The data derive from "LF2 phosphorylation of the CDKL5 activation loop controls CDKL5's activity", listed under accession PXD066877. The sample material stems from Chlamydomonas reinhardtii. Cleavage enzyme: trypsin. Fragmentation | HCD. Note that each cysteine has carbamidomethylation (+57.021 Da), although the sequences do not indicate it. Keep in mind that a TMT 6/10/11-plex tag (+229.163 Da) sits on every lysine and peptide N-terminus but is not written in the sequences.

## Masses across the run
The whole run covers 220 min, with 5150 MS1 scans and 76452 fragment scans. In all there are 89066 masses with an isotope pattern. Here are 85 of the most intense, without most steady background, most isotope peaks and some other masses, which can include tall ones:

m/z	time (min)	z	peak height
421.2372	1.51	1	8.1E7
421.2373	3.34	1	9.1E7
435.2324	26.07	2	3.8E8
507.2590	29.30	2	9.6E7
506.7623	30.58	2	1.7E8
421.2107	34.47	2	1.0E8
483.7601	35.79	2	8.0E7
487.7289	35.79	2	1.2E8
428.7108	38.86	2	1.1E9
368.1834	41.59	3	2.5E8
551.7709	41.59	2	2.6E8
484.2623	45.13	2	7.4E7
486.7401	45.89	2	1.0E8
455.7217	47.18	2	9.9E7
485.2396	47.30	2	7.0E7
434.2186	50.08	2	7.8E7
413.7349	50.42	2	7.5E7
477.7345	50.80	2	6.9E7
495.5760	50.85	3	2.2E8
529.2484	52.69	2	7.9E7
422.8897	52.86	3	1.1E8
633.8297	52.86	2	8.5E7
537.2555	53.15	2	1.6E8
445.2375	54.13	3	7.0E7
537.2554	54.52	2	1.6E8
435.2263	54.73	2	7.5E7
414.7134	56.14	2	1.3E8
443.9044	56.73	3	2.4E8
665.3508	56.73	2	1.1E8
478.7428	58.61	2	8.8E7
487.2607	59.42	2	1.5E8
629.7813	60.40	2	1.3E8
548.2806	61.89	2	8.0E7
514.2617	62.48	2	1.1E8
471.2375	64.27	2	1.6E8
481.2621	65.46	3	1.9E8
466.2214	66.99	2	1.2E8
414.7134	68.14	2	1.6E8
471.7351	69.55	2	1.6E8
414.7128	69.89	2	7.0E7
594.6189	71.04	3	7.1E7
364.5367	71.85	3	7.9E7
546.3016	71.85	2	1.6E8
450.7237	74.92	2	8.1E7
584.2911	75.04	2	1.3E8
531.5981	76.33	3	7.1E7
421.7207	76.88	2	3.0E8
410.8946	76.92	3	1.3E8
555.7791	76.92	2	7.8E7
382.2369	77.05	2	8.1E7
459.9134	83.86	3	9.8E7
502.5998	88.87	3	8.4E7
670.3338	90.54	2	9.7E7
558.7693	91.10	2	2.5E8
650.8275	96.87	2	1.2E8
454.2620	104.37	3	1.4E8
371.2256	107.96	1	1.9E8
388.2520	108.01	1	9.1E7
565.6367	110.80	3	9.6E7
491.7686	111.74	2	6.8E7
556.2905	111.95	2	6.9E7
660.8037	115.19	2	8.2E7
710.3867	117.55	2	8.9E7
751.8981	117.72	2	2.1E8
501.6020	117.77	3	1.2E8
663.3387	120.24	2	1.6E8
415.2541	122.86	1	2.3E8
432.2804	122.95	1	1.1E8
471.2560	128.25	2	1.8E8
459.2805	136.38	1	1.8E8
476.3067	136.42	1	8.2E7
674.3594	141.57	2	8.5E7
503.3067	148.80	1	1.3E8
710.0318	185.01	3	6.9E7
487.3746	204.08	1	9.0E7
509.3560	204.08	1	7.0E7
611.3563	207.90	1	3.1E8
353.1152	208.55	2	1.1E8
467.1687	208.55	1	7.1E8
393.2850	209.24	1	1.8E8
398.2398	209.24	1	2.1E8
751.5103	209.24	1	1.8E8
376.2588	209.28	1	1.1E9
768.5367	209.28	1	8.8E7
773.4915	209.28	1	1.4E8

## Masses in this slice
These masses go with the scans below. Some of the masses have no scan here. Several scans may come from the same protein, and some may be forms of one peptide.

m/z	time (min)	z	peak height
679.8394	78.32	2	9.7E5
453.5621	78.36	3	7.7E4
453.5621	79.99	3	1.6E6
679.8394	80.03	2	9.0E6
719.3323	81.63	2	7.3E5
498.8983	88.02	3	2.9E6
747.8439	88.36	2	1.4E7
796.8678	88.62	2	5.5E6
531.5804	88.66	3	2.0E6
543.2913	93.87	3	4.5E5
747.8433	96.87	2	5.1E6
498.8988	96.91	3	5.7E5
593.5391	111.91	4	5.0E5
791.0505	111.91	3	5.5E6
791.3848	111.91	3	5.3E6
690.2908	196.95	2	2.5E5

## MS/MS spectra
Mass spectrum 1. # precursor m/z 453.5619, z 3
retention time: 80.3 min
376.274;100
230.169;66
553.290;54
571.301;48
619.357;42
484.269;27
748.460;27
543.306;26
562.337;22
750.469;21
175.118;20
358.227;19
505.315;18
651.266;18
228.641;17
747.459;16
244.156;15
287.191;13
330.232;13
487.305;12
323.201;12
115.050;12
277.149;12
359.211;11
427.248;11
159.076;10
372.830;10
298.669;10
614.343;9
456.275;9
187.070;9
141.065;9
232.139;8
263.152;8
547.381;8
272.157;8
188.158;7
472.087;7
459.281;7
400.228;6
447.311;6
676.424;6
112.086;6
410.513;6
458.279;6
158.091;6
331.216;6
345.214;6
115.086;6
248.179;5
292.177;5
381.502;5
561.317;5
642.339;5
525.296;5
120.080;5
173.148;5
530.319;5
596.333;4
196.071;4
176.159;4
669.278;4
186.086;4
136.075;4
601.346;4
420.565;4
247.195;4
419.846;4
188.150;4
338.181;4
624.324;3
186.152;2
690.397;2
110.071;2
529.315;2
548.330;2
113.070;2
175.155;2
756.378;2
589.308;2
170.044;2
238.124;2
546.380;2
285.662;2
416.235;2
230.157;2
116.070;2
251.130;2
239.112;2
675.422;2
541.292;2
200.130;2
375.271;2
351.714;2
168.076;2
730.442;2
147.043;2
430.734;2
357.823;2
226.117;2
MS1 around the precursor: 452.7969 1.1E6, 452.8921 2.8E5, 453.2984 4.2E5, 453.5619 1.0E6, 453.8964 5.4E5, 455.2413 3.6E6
Plausible peptides: {"GAS(+79.97)GSAGGEK": "very high, 98%"}
Annotated peaks: 376.274 (y1), 505.315 (y2), 562.337 (y3), 619.357 (y4), 690.397 (y5), 287.191 (b1), 358.227 (b2), 669.278 (b5), 487.305 (y2-H2O), 244.156 (y2-H2O^2), 601.346 (y4-H2O), 427.248 (b3-H3PO4), 484.269 (b4-H3PO4), 571.301 (b5-H3PO4), 651.266 (b5-H2O), 642.339 (b6-H3PO4), 756.378 (b8-H3PO4), 330.232 (a2), 186.086 (internal-AGG), 230.169 (intact tag)

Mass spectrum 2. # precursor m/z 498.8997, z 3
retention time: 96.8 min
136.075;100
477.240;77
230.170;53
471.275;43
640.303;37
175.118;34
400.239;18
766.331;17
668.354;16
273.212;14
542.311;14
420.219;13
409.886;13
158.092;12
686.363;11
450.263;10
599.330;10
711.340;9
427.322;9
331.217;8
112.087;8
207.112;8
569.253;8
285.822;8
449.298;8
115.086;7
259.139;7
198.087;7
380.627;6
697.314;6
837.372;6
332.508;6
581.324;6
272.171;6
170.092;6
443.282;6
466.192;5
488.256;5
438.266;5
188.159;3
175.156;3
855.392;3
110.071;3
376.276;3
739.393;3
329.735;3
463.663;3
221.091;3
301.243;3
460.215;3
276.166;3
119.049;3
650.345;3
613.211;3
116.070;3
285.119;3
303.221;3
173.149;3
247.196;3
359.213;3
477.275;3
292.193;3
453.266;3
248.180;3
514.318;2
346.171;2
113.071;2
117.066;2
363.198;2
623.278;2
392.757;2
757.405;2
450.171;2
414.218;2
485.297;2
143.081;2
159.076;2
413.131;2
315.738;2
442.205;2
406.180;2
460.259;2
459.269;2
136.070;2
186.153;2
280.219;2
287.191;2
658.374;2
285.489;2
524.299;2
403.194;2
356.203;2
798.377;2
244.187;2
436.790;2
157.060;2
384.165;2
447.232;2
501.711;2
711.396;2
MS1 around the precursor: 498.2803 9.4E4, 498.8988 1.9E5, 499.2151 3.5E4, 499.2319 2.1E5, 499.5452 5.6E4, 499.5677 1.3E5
Plausible peptides: {"TS(+79.97)AAGSAYGGSTR": "very high, 98%"}
Annotated peaks: 175.118 (y1), 276.166 (y2), 363.198 (y3), 420.219 (y4), 477.240 (y5), 711.340 (y7), 798.377 (y8), 331.217 (b1), 569.253 (b3), 697.314 (b5), 158.092 (y1-NH3), 259.139 (y2-NH3), 346.171 (y3-NH3), 403.194 (y4-NH3), 460.215 (y5-NH3), 623.278 (y6-NH3), 400.239 (b2-H3PO4), 471.275 (b3-H3PO4), 542.311 (b4-H3PO4), 599.330 (b5-H3PO4), 686.363 (b6-H3PO4), 766.331 (b6-H2O), 757.405 (b7-H3PO4), 837.372 (b7-H2O), 303.221 (a1), 115.086 (internal-AA-CO), 143.081 (internal-AA), 159.076 (internal-SA), 221.091 (internal-YG), 112.087 (immonium R-NH3), 136.075 (immonium Y), 230.170 (intact tag)

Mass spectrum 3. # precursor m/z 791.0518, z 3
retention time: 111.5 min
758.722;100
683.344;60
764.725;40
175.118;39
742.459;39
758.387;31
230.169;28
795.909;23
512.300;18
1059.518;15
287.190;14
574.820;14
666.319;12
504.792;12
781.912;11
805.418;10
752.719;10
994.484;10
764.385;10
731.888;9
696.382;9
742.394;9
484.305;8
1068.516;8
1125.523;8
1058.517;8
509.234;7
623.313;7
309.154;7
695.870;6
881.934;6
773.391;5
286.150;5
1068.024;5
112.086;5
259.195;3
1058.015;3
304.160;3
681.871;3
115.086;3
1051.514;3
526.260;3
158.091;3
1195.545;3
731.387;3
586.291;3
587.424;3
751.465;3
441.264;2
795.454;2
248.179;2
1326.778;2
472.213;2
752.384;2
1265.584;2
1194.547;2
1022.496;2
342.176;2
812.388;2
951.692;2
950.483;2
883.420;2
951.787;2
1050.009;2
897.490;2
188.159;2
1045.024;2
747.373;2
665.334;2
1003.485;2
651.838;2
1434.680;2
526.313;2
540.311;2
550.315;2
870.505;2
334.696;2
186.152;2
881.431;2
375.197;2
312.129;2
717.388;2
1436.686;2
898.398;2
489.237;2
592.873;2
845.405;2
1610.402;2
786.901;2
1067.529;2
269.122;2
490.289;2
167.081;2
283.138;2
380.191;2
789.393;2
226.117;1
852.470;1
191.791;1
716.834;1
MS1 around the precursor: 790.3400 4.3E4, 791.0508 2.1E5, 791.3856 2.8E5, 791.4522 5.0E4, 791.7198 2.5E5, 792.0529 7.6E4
Plausible peptides: {"GPGAPSVGRAS(+79.97)GGGAAEPPNAER": "very high, 99%"}
Annotated peaks: 175.118 (y1), 304.160 (y2), 375.197 (y3), 489.237 (y4), 586.291 (y5), 683.344 (y6), 342.176 (y6^2), 812.388 (y7), 883.420 (y8), 1125.523 (y12), 287.190 (b1), 441.264 (b3), 512.300 (b4), 696.382 (b6), 795.454 (b7), 852.470 (b8), 504.792 (b9^2), 540.311 (b10^2), 158.091 (y1-NH3), 286.150 (y2-H2O), 472.213 (y4-NH3), 665.334 (y6-H2O), 666.319 (y6-NH3), 1194.547 (y13-H3PO4), 1265.584 (y14-H3PO4), 789.393 (y17-H3PO4^2), 881.431 (y19-H3PO4^2), 574.820 (b11-H3PO4^2), 695.870 (b15-H3PO4^2), 731.387 (b16-H3PO4^2), 795.909 (b17-H3PO4^2), 259.195 (a1), 484.305 (a4), 758.387 (prec-H3PO4^3), 226.117 (internal-PGA), 283.138 (internal-PNA), 309.154 (internal-PPN), 380.191 (internal-PPNA), 509.234 (internal-PPNAE), 112.086 (immonium R-NH3), 230.169 (intact tag), 1195.545 (y13-H3PO4 iso1)

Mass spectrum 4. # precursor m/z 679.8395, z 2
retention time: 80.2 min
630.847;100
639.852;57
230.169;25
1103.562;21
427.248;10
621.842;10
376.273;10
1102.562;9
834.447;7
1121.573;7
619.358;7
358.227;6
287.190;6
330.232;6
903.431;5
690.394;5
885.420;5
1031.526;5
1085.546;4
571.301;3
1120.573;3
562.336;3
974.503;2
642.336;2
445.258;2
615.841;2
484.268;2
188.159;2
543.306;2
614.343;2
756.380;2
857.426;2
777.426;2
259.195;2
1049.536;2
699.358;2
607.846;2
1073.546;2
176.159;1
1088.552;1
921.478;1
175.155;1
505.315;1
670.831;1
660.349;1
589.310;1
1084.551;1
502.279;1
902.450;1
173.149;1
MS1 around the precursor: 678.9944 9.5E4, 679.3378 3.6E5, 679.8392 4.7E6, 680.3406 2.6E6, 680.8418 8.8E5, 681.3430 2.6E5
Same neutral mass as scan 1, in a different charge state and at about the same time. The peaks in common include that scan's b1, b2, y1, y2, y3, y4 and y5.
Plausible peptides: {"GAS(+79.97)GSAGGEK": "high, 85%", "GASGS(+79.97)AGGEK": "very low, 10%"}
These differ only in where the modification sits.
Annotated peaks, taking the likeliest candidate: 376.273 (y1), 505.315 (y2), 562.336 (y3), 619.358 (y4), 690.394 (y5), 777.426 (y6), 834.447 (y7), 287.190 (b1), 358.227 (b2), 974.503 (y9-H3PO4), 427.248 (b3-H3PO4), 484.268 (b4-H3PO4), 571.301 (b5-H3PO4), 642.336 (b6-H3PO4), 699.358 (b7-H3PO4), 756.380 (b8-H3PO4), 885.420 (b9-H3PO4), 259.195 (a1), 330.232 (a2), 630.847 (prec-H3PO4^2), 670.831 (prec-H2O^2), 230.169 (intact tag)

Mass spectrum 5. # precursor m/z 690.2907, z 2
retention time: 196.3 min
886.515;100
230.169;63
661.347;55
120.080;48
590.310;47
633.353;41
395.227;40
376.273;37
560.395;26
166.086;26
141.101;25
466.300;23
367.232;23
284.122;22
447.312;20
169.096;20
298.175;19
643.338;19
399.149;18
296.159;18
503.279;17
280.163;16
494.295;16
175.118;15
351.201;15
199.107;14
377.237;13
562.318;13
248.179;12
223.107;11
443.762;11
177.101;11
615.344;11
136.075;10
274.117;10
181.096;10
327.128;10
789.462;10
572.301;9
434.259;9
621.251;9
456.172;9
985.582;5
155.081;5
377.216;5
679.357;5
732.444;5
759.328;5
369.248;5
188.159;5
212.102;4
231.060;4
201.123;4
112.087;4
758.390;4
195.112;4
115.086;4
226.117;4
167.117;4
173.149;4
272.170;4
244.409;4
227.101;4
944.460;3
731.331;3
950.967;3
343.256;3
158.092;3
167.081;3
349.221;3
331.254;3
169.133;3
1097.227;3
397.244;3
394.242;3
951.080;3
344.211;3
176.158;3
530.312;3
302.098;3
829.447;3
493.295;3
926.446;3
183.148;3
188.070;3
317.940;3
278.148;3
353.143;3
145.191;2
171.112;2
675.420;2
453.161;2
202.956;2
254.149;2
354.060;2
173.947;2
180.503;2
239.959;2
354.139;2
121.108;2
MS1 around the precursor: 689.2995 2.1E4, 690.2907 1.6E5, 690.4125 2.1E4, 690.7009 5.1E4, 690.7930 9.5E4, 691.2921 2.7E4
Plausible peptides: {"FGS(+79.97)SAPADDGF": "moderate, 80%", "FGSS(+79.97)APADDGF": "very low, 15%"}
These differ only in where the modification sits.
Annotated peaks, taking the likeliest candidate: 166.086 (y1), 223.107 (y2), 453.161 (y4), 621.251 (y6), 377.237 (b1), 434.259 (b2), 759.328 (b5), 503.279 (b3-H3PO4), 590.310 (b4-H3PO4), 661.347 (b5-H3PO4), 944.460 (b8-H3PO4), 731.331 (a5), 284.122 (internal-PAD), 302.098 (internal-ADD), 399.149 (internal-PADD), 456.172 (internal-PADDG), 120.080 (immonium F), 230.169 (intact tag)

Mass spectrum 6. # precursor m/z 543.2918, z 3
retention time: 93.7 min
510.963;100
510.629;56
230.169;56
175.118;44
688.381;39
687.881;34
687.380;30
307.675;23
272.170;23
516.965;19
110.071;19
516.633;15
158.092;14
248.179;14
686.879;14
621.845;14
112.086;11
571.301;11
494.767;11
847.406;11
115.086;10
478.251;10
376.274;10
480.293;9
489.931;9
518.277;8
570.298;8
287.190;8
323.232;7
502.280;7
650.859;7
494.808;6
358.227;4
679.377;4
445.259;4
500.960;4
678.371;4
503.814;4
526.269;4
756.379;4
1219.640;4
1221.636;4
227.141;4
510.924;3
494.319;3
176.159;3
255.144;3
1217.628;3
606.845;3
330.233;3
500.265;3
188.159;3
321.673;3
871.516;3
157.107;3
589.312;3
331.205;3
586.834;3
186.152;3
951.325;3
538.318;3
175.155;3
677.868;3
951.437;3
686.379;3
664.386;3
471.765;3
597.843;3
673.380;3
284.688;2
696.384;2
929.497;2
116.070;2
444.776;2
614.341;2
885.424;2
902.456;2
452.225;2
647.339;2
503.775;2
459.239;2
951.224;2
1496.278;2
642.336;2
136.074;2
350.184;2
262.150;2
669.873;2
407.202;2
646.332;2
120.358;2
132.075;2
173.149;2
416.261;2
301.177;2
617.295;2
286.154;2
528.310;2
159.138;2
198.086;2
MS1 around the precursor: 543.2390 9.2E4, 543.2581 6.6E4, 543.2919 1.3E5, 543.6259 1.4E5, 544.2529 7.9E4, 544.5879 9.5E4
Plausible peptides: {"GASGS(+79.97)AGGEKLR": "very high, 99%"}
Annotated peaks: 175.118 (y1), 323.232 (y3^2), 416.261 (y5^2), 444.776 (y6^2), 480.293 (y7^2), 287.190 (b1), 358.227 (b2), 445.259 (b3), 502.280 (b4), 157.107 (y1-H2O), 158.092 (y1-NH3), 871.516 (y6-NH3), 586.834 (y10-H3PO4^2), 571.301 (b5-H3PO4), 642.336 (b6-H3PO4), 756.379 (b8-H3PO4), 885.424 (b9-H3PO4), 621.845 (b10-H3PO4^2), 330.233 (a2), 510.629 (prec-H3PO4^3), 112.086 (immonium R-NH3), 230.169 (intact tag), 510.963 (prec-H3PO4^3 iso1)

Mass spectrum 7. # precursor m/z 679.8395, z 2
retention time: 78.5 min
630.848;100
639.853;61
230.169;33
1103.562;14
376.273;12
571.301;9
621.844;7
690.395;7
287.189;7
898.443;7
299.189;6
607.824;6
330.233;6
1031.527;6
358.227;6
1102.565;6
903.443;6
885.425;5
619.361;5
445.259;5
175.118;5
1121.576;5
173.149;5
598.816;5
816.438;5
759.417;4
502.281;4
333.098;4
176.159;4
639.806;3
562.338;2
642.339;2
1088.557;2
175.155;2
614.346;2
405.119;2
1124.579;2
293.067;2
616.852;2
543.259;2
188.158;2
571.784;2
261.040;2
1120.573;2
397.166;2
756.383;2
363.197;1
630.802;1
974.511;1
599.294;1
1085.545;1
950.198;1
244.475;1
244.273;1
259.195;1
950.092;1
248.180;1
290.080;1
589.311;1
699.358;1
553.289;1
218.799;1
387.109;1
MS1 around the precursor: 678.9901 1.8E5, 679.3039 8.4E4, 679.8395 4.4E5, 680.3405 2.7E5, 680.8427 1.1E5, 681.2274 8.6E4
The same precursor as scan 4, but 2 min earlier. A modification may sit on another residue here, which would move the fragments between the two sites. The peaks in common include that scan's b1, b2, y1, y3, y4 and y5.
Plausible peptides: {"GASGS(+79.97)AGGEK": "very high, 99%"}
Annotated peaks: 376.273 (y1), 562.338 (y3), 619.361 (y4), 690.395 (y5), 287.189 (b1), 358.227 (b2), 445.259 (b3), 502.281 (b4), 759.417 (y6-H3PO4), 816.438 (y7-H3PO4), 974.511 (y9-H3PO4), 571.301 (b5-H3PO4), 642.339 (b6-H3PO4), 699.358 (b7-H3PO4), 756.383 (b8-H3PO4), 885.425 (b9-H3PO4), 259.195 (a1), 330.233 (a2), 630.848 (prec-H3PO4^2), 230.169 (intact tag)

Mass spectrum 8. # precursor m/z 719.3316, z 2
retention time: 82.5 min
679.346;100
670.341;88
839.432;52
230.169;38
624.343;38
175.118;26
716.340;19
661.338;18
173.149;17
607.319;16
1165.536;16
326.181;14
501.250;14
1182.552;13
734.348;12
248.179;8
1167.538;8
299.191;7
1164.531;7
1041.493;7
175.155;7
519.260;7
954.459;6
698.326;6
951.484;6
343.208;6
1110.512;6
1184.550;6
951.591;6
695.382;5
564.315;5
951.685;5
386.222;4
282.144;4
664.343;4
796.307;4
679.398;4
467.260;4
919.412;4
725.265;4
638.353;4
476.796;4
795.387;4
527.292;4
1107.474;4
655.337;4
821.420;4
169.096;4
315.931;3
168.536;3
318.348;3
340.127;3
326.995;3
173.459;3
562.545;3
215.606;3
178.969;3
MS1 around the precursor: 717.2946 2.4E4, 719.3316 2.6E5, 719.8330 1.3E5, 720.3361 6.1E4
Plausible peptides: {"S(+79.97)SDGSAPPSPAR": "very high, 98%"}
Annotated peaks: 175.118 (y1), 343.208 (y3), 527.292 (y5), 624.343 (y6), 695.382 (y7), 839.432 (y9), 954.459 (y10), 1041.493 (y11), 326.181 (y3-NH3), 607.319 (y6-NH3), 821.420 (y9-H2O), 386.222 (b2-H3PO4), 501.250 (b3-H3PO4), 725.265 (b5-H2O), 716.340 (b6-H3PO4), 796.307 (b6-H2O), 670.341 (prec-H3PO4^2), 169.096 (internal-AP), 282.144 (internal-PPS), 230.169 (intact tag)

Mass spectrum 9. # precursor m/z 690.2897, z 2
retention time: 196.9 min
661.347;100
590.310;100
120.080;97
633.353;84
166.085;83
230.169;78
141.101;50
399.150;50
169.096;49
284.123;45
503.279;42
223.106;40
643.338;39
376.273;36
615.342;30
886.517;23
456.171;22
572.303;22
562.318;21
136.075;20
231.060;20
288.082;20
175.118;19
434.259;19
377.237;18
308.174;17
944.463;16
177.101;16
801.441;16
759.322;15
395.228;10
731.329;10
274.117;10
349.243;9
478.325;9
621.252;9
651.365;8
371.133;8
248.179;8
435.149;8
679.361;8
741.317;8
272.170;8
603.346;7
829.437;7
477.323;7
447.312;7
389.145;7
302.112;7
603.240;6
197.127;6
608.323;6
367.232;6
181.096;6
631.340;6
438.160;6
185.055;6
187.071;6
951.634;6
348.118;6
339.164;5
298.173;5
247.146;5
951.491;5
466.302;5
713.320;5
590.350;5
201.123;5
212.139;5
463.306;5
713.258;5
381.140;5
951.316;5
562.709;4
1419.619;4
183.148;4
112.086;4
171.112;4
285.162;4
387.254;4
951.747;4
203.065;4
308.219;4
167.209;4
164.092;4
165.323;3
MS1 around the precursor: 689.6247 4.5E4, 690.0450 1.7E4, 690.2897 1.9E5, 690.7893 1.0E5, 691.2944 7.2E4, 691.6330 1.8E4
Plausible peptides: {"FGS(+79.97)SAPADDGF": "high, 95%"}
Annotated peaks: 166.085 (y1), 223.106 (y2), 621.252 (y6), 377.237 (b1), 434.259 (b2), 759.322 (b5), 435.149 (y4-H2O), 603.240 (y6-H2O), 503.279 (b3-H3PO4), 590.310 (b4-H3PO4), 661.347 (b5-H3PO4), 741.317 (b5-H2O), 829.437 (b7-H3PO4), 944.463 (b8-H3PO4), 349.243 (a1), 731.329 (a5), 284.123 (internal-PAD), 288.082 (internal-DDG), 399.150 (internal-PADD), 456.171 (internal-PADDG), 120.080 (immonium F), 230.169 (intact tag)

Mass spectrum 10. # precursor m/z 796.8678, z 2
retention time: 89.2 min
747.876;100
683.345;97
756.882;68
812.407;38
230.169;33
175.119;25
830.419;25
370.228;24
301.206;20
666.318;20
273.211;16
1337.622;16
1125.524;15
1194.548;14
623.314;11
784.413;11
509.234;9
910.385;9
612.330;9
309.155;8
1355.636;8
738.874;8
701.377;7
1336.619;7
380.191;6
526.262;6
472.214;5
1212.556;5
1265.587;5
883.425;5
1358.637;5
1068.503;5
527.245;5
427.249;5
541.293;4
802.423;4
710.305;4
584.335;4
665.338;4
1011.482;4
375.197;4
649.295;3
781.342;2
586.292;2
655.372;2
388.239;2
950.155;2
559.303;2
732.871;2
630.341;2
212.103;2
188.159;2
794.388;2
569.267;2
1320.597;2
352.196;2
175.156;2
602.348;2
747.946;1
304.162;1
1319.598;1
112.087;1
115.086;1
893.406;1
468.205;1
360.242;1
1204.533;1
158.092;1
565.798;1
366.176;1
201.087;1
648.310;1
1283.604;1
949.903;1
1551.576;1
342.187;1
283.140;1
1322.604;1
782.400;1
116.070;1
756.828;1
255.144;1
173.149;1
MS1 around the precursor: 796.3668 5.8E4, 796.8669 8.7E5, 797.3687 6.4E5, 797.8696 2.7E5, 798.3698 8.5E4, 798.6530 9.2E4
Compared with scan 3, the neutral mass is about 778.41 Da lighter. Recurring here: that scan's y1, y2, y3, y5, y6, y8 and y12.
Plausible peptides: {"AS(+79.97)GGGAAEPPNAER": "very high, 99%"}
Annotated peaks: 175.119 (y1), 304.162 (y2), 375.197 (y3), 586.292 (y5), 683.345 (y6), 883.425 (y8), 1011.482 (y10), 1068.503 (y11), 1125.524 (y12), 301.206 (b1), 468.205 (b2), 710.305 (b6), 781.342 (b7), 910.385 (b8), 158.092 (y1-NH3), 472.214 (y4-NH3), 569.267 (y5-NH3), 665.338 (y6-H2O), 666.318 (y6-NH3), 1194.548 (y13-H3PO4), 370.228 (b2-H3PO4), 427.249 (b3-H3PO4), 541.293 (b5-H3PO4), 612.330 (b6-H3PO4), 812.407 (b8-H3PO4), 273.211 (a1), 747.876 (prec-H3PO4^2), 201.087 (internal-AE), 212.103 (internal-PN), 283.140 (internal-PNA), 309.155 (internal-PPN), 380.191 (internal-PPNA), 509.234 (internal-PPNAE), 112.087 (immonium R-NH3), 230.169 (intact tag)

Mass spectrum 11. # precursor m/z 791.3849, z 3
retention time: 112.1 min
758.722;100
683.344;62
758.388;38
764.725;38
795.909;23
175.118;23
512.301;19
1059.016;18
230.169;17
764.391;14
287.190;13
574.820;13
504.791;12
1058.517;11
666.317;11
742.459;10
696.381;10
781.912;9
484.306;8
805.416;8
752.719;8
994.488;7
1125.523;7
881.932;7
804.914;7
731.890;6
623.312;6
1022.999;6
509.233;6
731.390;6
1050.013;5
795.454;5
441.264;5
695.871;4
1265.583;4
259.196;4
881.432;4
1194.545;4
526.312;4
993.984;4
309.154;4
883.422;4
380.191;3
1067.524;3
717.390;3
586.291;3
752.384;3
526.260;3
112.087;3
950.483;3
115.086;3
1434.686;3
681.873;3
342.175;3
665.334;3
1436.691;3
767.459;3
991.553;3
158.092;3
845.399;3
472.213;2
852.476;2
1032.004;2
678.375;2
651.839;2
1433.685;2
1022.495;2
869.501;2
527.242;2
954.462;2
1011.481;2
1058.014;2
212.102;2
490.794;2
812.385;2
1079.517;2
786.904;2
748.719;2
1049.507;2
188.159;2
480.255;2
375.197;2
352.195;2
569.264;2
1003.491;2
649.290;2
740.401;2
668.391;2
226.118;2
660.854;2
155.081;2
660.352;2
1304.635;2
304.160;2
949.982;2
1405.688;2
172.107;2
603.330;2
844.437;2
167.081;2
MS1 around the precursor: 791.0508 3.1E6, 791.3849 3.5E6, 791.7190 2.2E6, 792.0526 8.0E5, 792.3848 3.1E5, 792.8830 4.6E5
Plausible peptides: {"GPGAPSVGRAS(+79.97)GGGAAEPPNAER via the M+1 peak": "very high, 99%"}
Annotated peaks: 175.118 (y1), 304.160 (y2), 375.197 (y3), 586.291 (y5), 683.344 (y6), 342.175 (y6^2), 812.385 (y7), 883.422 (y8), 954.462 (y9), 1011.481 (y10), 1125.523 (y12), 287.190 (b1), 441.264 (b3), 512.301 (b4), 696.381 (b6), 795.454 (b7), 852.476 (b8), 504.791 (b9^2), 158.092 (y1-NH3), 472.213 (y4-NH3), 569.264 (y5-NH3), 665.334 (y6-H2O), 666.317 (y6-NH3), 1194.545 (y13-H3PO4), 1265.583 (y14-H3PO4), 881.432 (y19-H3PO4^2), 993.984 (y22-H3PO4^2), 678.375 (b6-H2O), 991.553 (b9-NH3), 574.820 (b11-H3PO4^2), 603.330 (b12-H3PO4^2), 660.352 (b14-H3PO4^2), 695.871 (b15-H3PO4^2), 731.390 (b16-H3PO4^2), 795.909 (b17-H3PO4^2), 844.437 (b18-H3PO4^2), 949.982 (b20-H3PO4^2), 1050.013 (b22-H3PO4^2), 259.196 (a1), 484.306 (a4), 668.391 (a6), 767.459 (a7), 758.388 (prec-H3PO4^3), 155.081 (internal-PG), 212.102 (internal-PN), 226.118 (internal-PGA), 309.154 (internal-PPN), 380.191 (internal-PPNA), 509.233 (internal-PPNAE), 112.087 (immonium R-NH3), 230.169 (intact tag), 660.854 (b14-H3PO4^2 iso1), 731.890 (b16-H3PO4^2 iso1), 758.722 (prec-H3PO4^3 iso1), 881.932 (y19-H3PO4^2 iso1), 950.483 (b20-H3PO4^2 iso1), 994.488 (y22-H3PO4^2 iso1)

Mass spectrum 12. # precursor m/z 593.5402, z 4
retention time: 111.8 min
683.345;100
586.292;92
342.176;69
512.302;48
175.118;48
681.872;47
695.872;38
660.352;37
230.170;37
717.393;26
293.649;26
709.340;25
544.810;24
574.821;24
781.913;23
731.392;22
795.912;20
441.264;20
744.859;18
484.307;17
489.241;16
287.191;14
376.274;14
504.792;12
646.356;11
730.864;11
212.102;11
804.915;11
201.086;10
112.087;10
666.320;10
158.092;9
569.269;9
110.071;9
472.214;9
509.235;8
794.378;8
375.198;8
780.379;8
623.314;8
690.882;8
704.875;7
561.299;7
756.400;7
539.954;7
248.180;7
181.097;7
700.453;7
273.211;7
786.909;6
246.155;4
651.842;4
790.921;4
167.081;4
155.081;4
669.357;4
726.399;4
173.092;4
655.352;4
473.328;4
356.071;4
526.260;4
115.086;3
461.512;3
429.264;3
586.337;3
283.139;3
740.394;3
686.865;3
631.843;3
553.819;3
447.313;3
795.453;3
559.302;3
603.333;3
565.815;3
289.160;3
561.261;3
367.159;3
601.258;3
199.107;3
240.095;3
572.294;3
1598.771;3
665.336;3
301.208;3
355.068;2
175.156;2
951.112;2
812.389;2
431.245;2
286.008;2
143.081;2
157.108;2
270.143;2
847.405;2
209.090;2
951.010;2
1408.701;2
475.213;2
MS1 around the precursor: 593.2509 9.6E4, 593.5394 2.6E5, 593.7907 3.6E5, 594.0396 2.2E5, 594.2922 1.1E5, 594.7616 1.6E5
The same neutral mass as scan 3, at another charge and at about the same time. The peaks in common include that scan's b9^2, y1, y3, y4, y5, y6, y6^2 and y7.
Plausible peptides: {"GPGAPSVGRAS(+79.97)GGGAAEPPNAER": "high, 95%"}
Annotated peaks: 175.118 (y1), 375.198 (y3), 489.241 (y4), 586.292 (y5), 293.649 (y5^2), 683.345 (y6), 342.176 (y6^2), 812.389 (y7), 287.191 (b1), 441.264 (b3), 512.302 (b4), 795.453 (b7), 504.792 (b9^2), 709.340 (b14^2), 744.859 (b15^2), 780.379 (b16^2), 157.108 (y1-H2O), 158.092 (y1-NH3), 472.214 (y4-NH3), 569.269 (y5-NH3), 665.336 (y6-H2O), 666.320 (y6-NH3), 794.378 (y7-H2O), 574.821 (b11-H3PO4^2), 603.333 (b12-H3PO4^2), 631.843 (b13-H3PO4^2), 660.352 (b14-H3PO4^2), 695.872 (b15-H3PO4^2), 731.392 (b16-H3PO4^2), 795.912 (b17-H3PO4^2), 484.307 (a4), 115.086 (internal-AA-CO), 143.081 (internal-AA), 155.081 (internal-PG), 173.092 (internal-AE-CO), 201.086 (internal-AE), 212.102 (internal-PN), 283.139 (internal-PNA), 509.235 (internal-PPNAE), 112.087 (immonium R-NH3), 230.170 (intact tag)

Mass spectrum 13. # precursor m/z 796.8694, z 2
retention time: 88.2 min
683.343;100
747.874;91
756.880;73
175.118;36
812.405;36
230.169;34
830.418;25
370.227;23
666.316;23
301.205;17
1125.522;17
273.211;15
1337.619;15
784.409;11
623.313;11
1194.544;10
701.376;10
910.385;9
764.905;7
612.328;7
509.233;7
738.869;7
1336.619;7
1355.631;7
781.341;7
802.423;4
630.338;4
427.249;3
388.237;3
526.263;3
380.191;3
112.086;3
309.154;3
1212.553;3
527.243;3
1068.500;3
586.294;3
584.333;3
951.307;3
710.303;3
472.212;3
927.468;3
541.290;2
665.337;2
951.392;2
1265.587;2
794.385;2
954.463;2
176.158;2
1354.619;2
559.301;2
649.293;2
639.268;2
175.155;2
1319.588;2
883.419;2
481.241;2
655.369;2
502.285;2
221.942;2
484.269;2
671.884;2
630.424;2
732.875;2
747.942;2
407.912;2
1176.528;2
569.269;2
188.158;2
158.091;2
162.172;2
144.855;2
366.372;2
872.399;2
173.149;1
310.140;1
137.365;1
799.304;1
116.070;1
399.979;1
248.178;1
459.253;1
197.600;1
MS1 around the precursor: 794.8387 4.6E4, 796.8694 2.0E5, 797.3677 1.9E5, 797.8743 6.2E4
The same precursor as scan 10. Shared peaks include that scan's b7, b8, y1, y5, y6, y8, y11 and y12.
Plausible peptides: {"AS(+79.97)GGGAAEPPNAER": "very high, 99%"}
Annotated peaks: 175.118 (y1), 586.294 (y5), 683.343 (y6), 883.419 (y8), 954.463 (y9), 1068.500 (y11), 1125.522 (y12), 301.205 (b1), 639.268 (b5), 710.303 (b6), 781.341 (b7), 910.385 (b8), 158.091 (y1-NH3), 472.212 (y4-NH3), 569.269 (y5-NH3), 665.337 (y6-H2O), 666.316 (y6-NH3), 1194.544 (y13-H3PO4), 370.227 (b2-H3PO4), 427.249 (b3-H3PO4), 484.269 (b4-H3PO4), 541.290 (b5-H3PO4), 612.328 (b6-H3PO4), 812.405 (b8-H3PO4), 273.211 (a1), 747.874 (prec-H3PO4^2), 309.154 (internal-PPN), 380.191 (internal-PPNA), 509.233 (internal-PPNAE), 112.086 (immonium R-NH3), 230.169 (intact tag)

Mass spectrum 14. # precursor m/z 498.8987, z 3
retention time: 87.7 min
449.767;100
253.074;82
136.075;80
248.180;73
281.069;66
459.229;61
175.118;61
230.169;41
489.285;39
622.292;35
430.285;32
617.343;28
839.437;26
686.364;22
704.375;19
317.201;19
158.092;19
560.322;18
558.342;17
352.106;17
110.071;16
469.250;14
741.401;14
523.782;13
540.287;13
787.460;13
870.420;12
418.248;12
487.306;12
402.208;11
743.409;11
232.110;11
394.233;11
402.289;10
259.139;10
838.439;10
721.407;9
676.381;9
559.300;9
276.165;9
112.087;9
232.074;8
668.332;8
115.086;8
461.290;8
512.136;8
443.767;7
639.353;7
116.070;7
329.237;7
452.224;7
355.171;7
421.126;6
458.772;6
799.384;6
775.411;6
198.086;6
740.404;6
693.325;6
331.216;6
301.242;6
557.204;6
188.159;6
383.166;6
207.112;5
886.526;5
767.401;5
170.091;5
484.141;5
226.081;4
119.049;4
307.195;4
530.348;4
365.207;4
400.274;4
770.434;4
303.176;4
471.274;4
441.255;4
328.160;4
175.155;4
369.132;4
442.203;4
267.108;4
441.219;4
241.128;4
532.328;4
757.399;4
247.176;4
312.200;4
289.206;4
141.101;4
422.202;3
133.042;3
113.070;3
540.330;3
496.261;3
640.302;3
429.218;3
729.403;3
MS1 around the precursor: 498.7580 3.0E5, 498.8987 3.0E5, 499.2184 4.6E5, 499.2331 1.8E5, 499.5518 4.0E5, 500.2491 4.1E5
Same precursor as scan 2, but 9 min earlier. A modification may sit on another residue here, which would move the fragments between the two sites. Recurring here: scan 2's b1, y1 and y2.
Plausible peptides: {"TSAAGSAYGGS(+79.97)TR": "very high, 98%"}
Annotated peaks: 175.118 (y1), 276.165 (y2), 557.204 (y5), 331.216 (b1), 418.248 (b2), 489.285 (b3), 560.322 (b4), 617.343 (b5), 704.375 (b6), 775.411 (b7), 158.092 (y1-NH3), 259.139 (y2-NH3), 402.208 (y4-H3PO4), 459.229 (y5-H3PO4), 622.292 (y6-H3PO4), 693.325 (y7-H3PO4), 471.274 (b3-H2O), 686.364 (b6-H2O), 757.399 (b7-H2O), 461.290 (a3), 532.328 (a4), 676.381 (a6), 112.087 (immonium R-NH3), 136.075 (immonium Y), 230.169 (intact tag)
Probable co-eluting peptide: VASAYTR/2 at m/z 498.79, with 400.274 (b2), 487.306 (b3), 558.342 (b4), 668.332 (y6), 721.407 (b5)

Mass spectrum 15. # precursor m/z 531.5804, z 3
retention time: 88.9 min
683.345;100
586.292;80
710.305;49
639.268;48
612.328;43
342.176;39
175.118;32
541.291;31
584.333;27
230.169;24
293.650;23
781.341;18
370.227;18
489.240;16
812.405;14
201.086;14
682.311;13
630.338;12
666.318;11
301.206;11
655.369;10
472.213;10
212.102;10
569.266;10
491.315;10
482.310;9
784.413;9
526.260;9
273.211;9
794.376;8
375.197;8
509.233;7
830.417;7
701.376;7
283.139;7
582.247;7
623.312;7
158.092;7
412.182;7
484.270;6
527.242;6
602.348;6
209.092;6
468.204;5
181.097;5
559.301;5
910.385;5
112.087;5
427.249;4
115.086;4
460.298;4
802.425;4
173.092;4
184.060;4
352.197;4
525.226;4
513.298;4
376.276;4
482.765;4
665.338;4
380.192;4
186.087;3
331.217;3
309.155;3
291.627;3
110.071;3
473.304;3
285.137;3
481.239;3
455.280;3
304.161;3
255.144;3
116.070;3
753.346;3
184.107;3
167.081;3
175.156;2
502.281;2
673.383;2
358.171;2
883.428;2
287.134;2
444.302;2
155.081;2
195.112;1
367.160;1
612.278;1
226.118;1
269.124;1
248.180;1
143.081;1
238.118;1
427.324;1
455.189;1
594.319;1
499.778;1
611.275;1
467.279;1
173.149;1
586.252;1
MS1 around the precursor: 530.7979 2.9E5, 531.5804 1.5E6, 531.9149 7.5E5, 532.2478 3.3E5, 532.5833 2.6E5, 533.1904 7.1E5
The same neutral mass as scan 10, at another charge and at about the same time. Shared peaks include that scan's b7, b8, y1, y2, y3, y5, y6 and y8.
Plausible peptides: {"AS(+79.97)GGGAAEPPNAER": "very high, 99%"}
Annotated peaks: 175.118 (y1), 304.161 (y2), 375.197 (y3), 489.240 (y4), 586.292 (y5), 293.650 (y5^2), 683.345 (y6), 342.176 (y6^2), 883.428 (y8), 301.206 (b1), 468.204 (b2), 525.226 (b3), 582.247 (b4), 639.268 (b5), 710.305 (b6), 781.341 (b7), 910.385 (b8), 158.092 (y1-NH3), 287.134 (y2-NH3), 358.171 (y3-NH3), 472.213 (y4-NH3), 569.266 (y5-NH3), 285.137 (y5-NH3^2), 665.338 (y6-H2O), 666.318 (y6-NH3), 794.376 (y7-H2O), 370.227 (b2-H3PO4), 427.249 (b3-H3PO4), 484.270 (b4-H3PO4), 541.291 (b5-H3PO4), 612.328 (b6-H3PO4), 273.211 (a1), 611.275 (a5), 682.311 (a6), 753.346 (a7), 115.086 (internal-AA-CO), 143.081 (internal-AA), 173.092 (internal-AE-CO), 184.107 (internal-PN-CO), 186.087 (internal-NA), 195.112 (internal-PP), 201.086 (internal-AE), 212.102 (internal-PN), 283.139 (internal-PNA), 309.155 (internal-PPN), 380.192 (internal-PPNA), 412.182 (internal-PNAE), 509.233 (internal-PPNAE), 112.087 (immonium R-NH3), 230.169 (intact tag)

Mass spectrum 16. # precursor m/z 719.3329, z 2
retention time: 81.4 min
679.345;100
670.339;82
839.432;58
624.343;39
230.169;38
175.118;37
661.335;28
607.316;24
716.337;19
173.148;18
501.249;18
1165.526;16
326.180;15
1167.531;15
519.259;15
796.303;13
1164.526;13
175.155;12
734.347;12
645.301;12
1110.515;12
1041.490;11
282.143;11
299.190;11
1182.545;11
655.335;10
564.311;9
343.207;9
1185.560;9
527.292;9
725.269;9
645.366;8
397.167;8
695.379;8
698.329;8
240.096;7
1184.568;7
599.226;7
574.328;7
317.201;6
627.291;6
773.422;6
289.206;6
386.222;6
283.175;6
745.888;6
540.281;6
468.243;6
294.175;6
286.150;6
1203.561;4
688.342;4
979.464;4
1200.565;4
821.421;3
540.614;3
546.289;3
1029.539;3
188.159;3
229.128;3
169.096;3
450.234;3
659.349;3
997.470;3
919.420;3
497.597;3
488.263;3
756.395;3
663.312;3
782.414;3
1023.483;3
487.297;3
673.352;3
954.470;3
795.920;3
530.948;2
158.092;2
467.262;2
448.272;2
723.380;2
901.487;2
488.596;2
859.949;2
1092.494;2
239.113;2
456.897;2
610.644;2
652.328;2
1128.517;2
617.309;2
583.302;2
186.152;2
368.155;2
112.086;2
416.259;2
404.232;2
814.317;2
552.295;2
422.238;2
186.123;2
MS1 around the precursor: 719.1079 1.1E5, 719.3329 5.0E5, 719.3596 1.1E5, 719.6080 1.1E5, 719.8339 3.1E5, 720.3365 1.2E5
The same precursor as scan 8. Shared peaks include scan 8's y1, y3, y5, y6, y7, y9 and y11.
Plausible peptides: {"S(+79.97)SDGSAPPSPAR": "high, 95%"}
Annotated peaks: 175.118 (y1), 343.207 (y3), 527.292 (y5), 624.343 (y6), 695.379 (y7), 782.414 (y8), 839.432 (y9), 1041.490 (y11), 397.167 (b1), 599.226 (b3), 814.317 (b6), 158.092 (y1-NH3), 229.128 (y2-NH3), 326.180 (y3-NH3), 607.316 (y6-NH3), 821.421 (y9-H2O), 1023.483 (y11-H2O), 386.222 (b2-H3PO4), 501.249 (b3-H3PO4), 645.301 (b5-H3PO4), 725.269 (b5-H2O), 716.337 (b6-H3PO4), 796.303 (b6-H2O), 997.470 (b9-H3PO4), 670.339 (prec-H3PO4^2), 169.096 (internal-AP), 282.143 (internal-PPS), 450.234 (internal-PPSPA), 112.086 (immonium R-NH3), 230.169 (intact tag)

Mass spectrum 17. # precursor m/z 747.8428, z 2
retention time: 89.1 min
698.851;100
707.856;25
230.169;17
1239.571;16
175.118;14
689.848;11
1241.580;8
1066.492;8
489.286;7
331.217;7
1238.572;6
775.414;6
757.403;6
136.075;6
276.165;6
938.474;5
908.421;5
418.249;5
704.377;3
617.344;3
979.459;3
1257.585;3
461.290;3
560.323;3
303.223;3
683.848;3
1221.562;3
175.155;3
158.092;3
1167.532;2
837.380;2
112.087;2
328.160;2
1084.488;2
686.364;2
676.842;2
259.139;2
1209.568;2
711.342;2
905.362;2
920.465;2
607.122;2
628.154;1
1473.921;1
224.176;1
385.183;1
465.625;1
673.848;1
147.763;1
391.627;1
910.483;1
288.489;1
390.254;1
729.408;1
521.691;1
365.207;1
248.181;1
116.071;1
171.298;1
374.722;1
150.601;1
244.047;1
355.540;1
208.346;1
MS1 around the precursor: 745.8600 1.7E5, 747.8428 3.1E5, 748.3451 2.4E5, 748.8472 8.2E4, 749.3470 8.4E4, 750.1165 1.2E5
The same neutral mass as scan 14, at another charge. The peaks in common include scan 14's b2, b3, b4, b5, b6, b7, y1 and y2.
Plausible peptides: {"TSAAGSAYGGS(+79.97)TR": "high, 90%", "TSAAGS(+79.97)AYGGSTR": "very low, 10%"}
These differ only in where the modification sits.
Annotated peaks, taking the likeliest candidate: 175.118 (y1), 276.165 (y2), 331.217 (b1), 418.249 (b2), 489.286 (b3), 560.323 (b4), 617.344 (b5), 704.377 (b6), 775.414 (b7), 938.474 (b8), 158.092 (y1-NH3), 259.139 (y2-NH3), 837.380 (y9-H3PO4), 908.421 (y10-H3PO4), 979.459 (y11-H3PO4), 1066.492 (y12-H3PO4), 686.364 (b6-H2O), 757.403 (b7-H2O), 920.465 (b8-H2O), 303.223 (a1), 390.254 (a2), 461.290 (a3), 910.483 (a8), 698.851 (prec-H3PO4^2), 112.087 (immonium R-NH3), 136.075 (immonium Y), 230.169 (intact tag)

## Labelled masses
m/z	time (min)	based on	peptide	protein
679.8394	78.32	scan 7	GASGS(+79.97)AGGEK	Uncharacterized protein (A0A2K3DRS7)
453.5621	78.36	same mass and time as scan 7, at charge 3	GASGS(+79.97)AGGEK	Uncharacterized protein (A0A2K3DRS7)
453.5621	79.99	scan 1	GAS(+79.97)GSAGGEK	Uncharacterized protein (A0A2K3DRS7)
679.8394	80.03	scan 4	GAS(+79.97)GSAGGEK (site uncertain)	Uncharacterized protein (A0A2K3DRS7)
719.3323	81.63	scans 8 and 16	S(+79.97)SDGSAPPSPAR	Uncharacterized protein (A0A2K3DRS7)
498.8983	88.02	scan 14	TSAAGSAYGGS(+79.97)TR	Uncharacterized protein (A0A2K3DDM6)
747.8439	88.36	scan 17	TSAAGSAYGGS(+79.97)TR (site uncertain)	Uncharacterized protein (A0A2K3DDM6)
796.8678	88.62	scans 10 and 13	AS(+79.97)GGGAAEPPNAER	Uncharacterized protein (A0A2K3DRS7)
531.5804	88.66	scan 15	AS(+79.97)GGGAAEPPNAER	Uncharacterized protein (A0A2K3DRS7)
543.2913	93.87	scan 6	GASGS(+79.97)AGGEKLR	Uncharacterized protein (A0A2K3DRS7)
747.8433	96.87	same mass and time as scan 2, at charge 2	TS(+79.97)AAGSAYGGSTR	Uncharacterized protein (A0A2K3DDM6)
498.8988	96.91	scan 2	TS(+79.97)AAGSAYGGSTR	Uncharacterized protein (A0A2K3DDM6)
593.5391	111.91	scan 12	GPGAPSVGRAS(+79.97)GGGAAEPPNAER	Uncharacterized protein (A0A2K3DRS7)
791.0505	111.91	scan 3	GPGAPSVGRAS(+79.97)GGGAAEPPNAER	Uncharacterized protein (A0A2K3DRS7)
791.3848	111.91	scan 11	GPGAPSVGRAS(+79.97)GGGAAEPPNAER via the M+1 peak	Uncharacterized protein (A0A2K3DRS7)
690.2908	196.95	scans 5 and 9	FGS(+79.97)SAPADDGF	Uncharacterized protein (A0A2K3DDM6)

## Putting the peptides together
- Scans 1, 3, 4, 6, 7, 8, 10, 11, 12, 13, 15 and 16: 5 peptides of Uncharacterized protein (CHLRE_06g310400v5, A0A2K3DRS7). These scans cover residues 66-112 of its 750 residues.
- Scans 2, 5, 9, 14 and 17: 2 peptides of Uncharacterized protein (CHLRE_09g389150v5, A0A2K3DDM6). These scans cover residues 685-697 and 1277-1287 of its 1287 residues.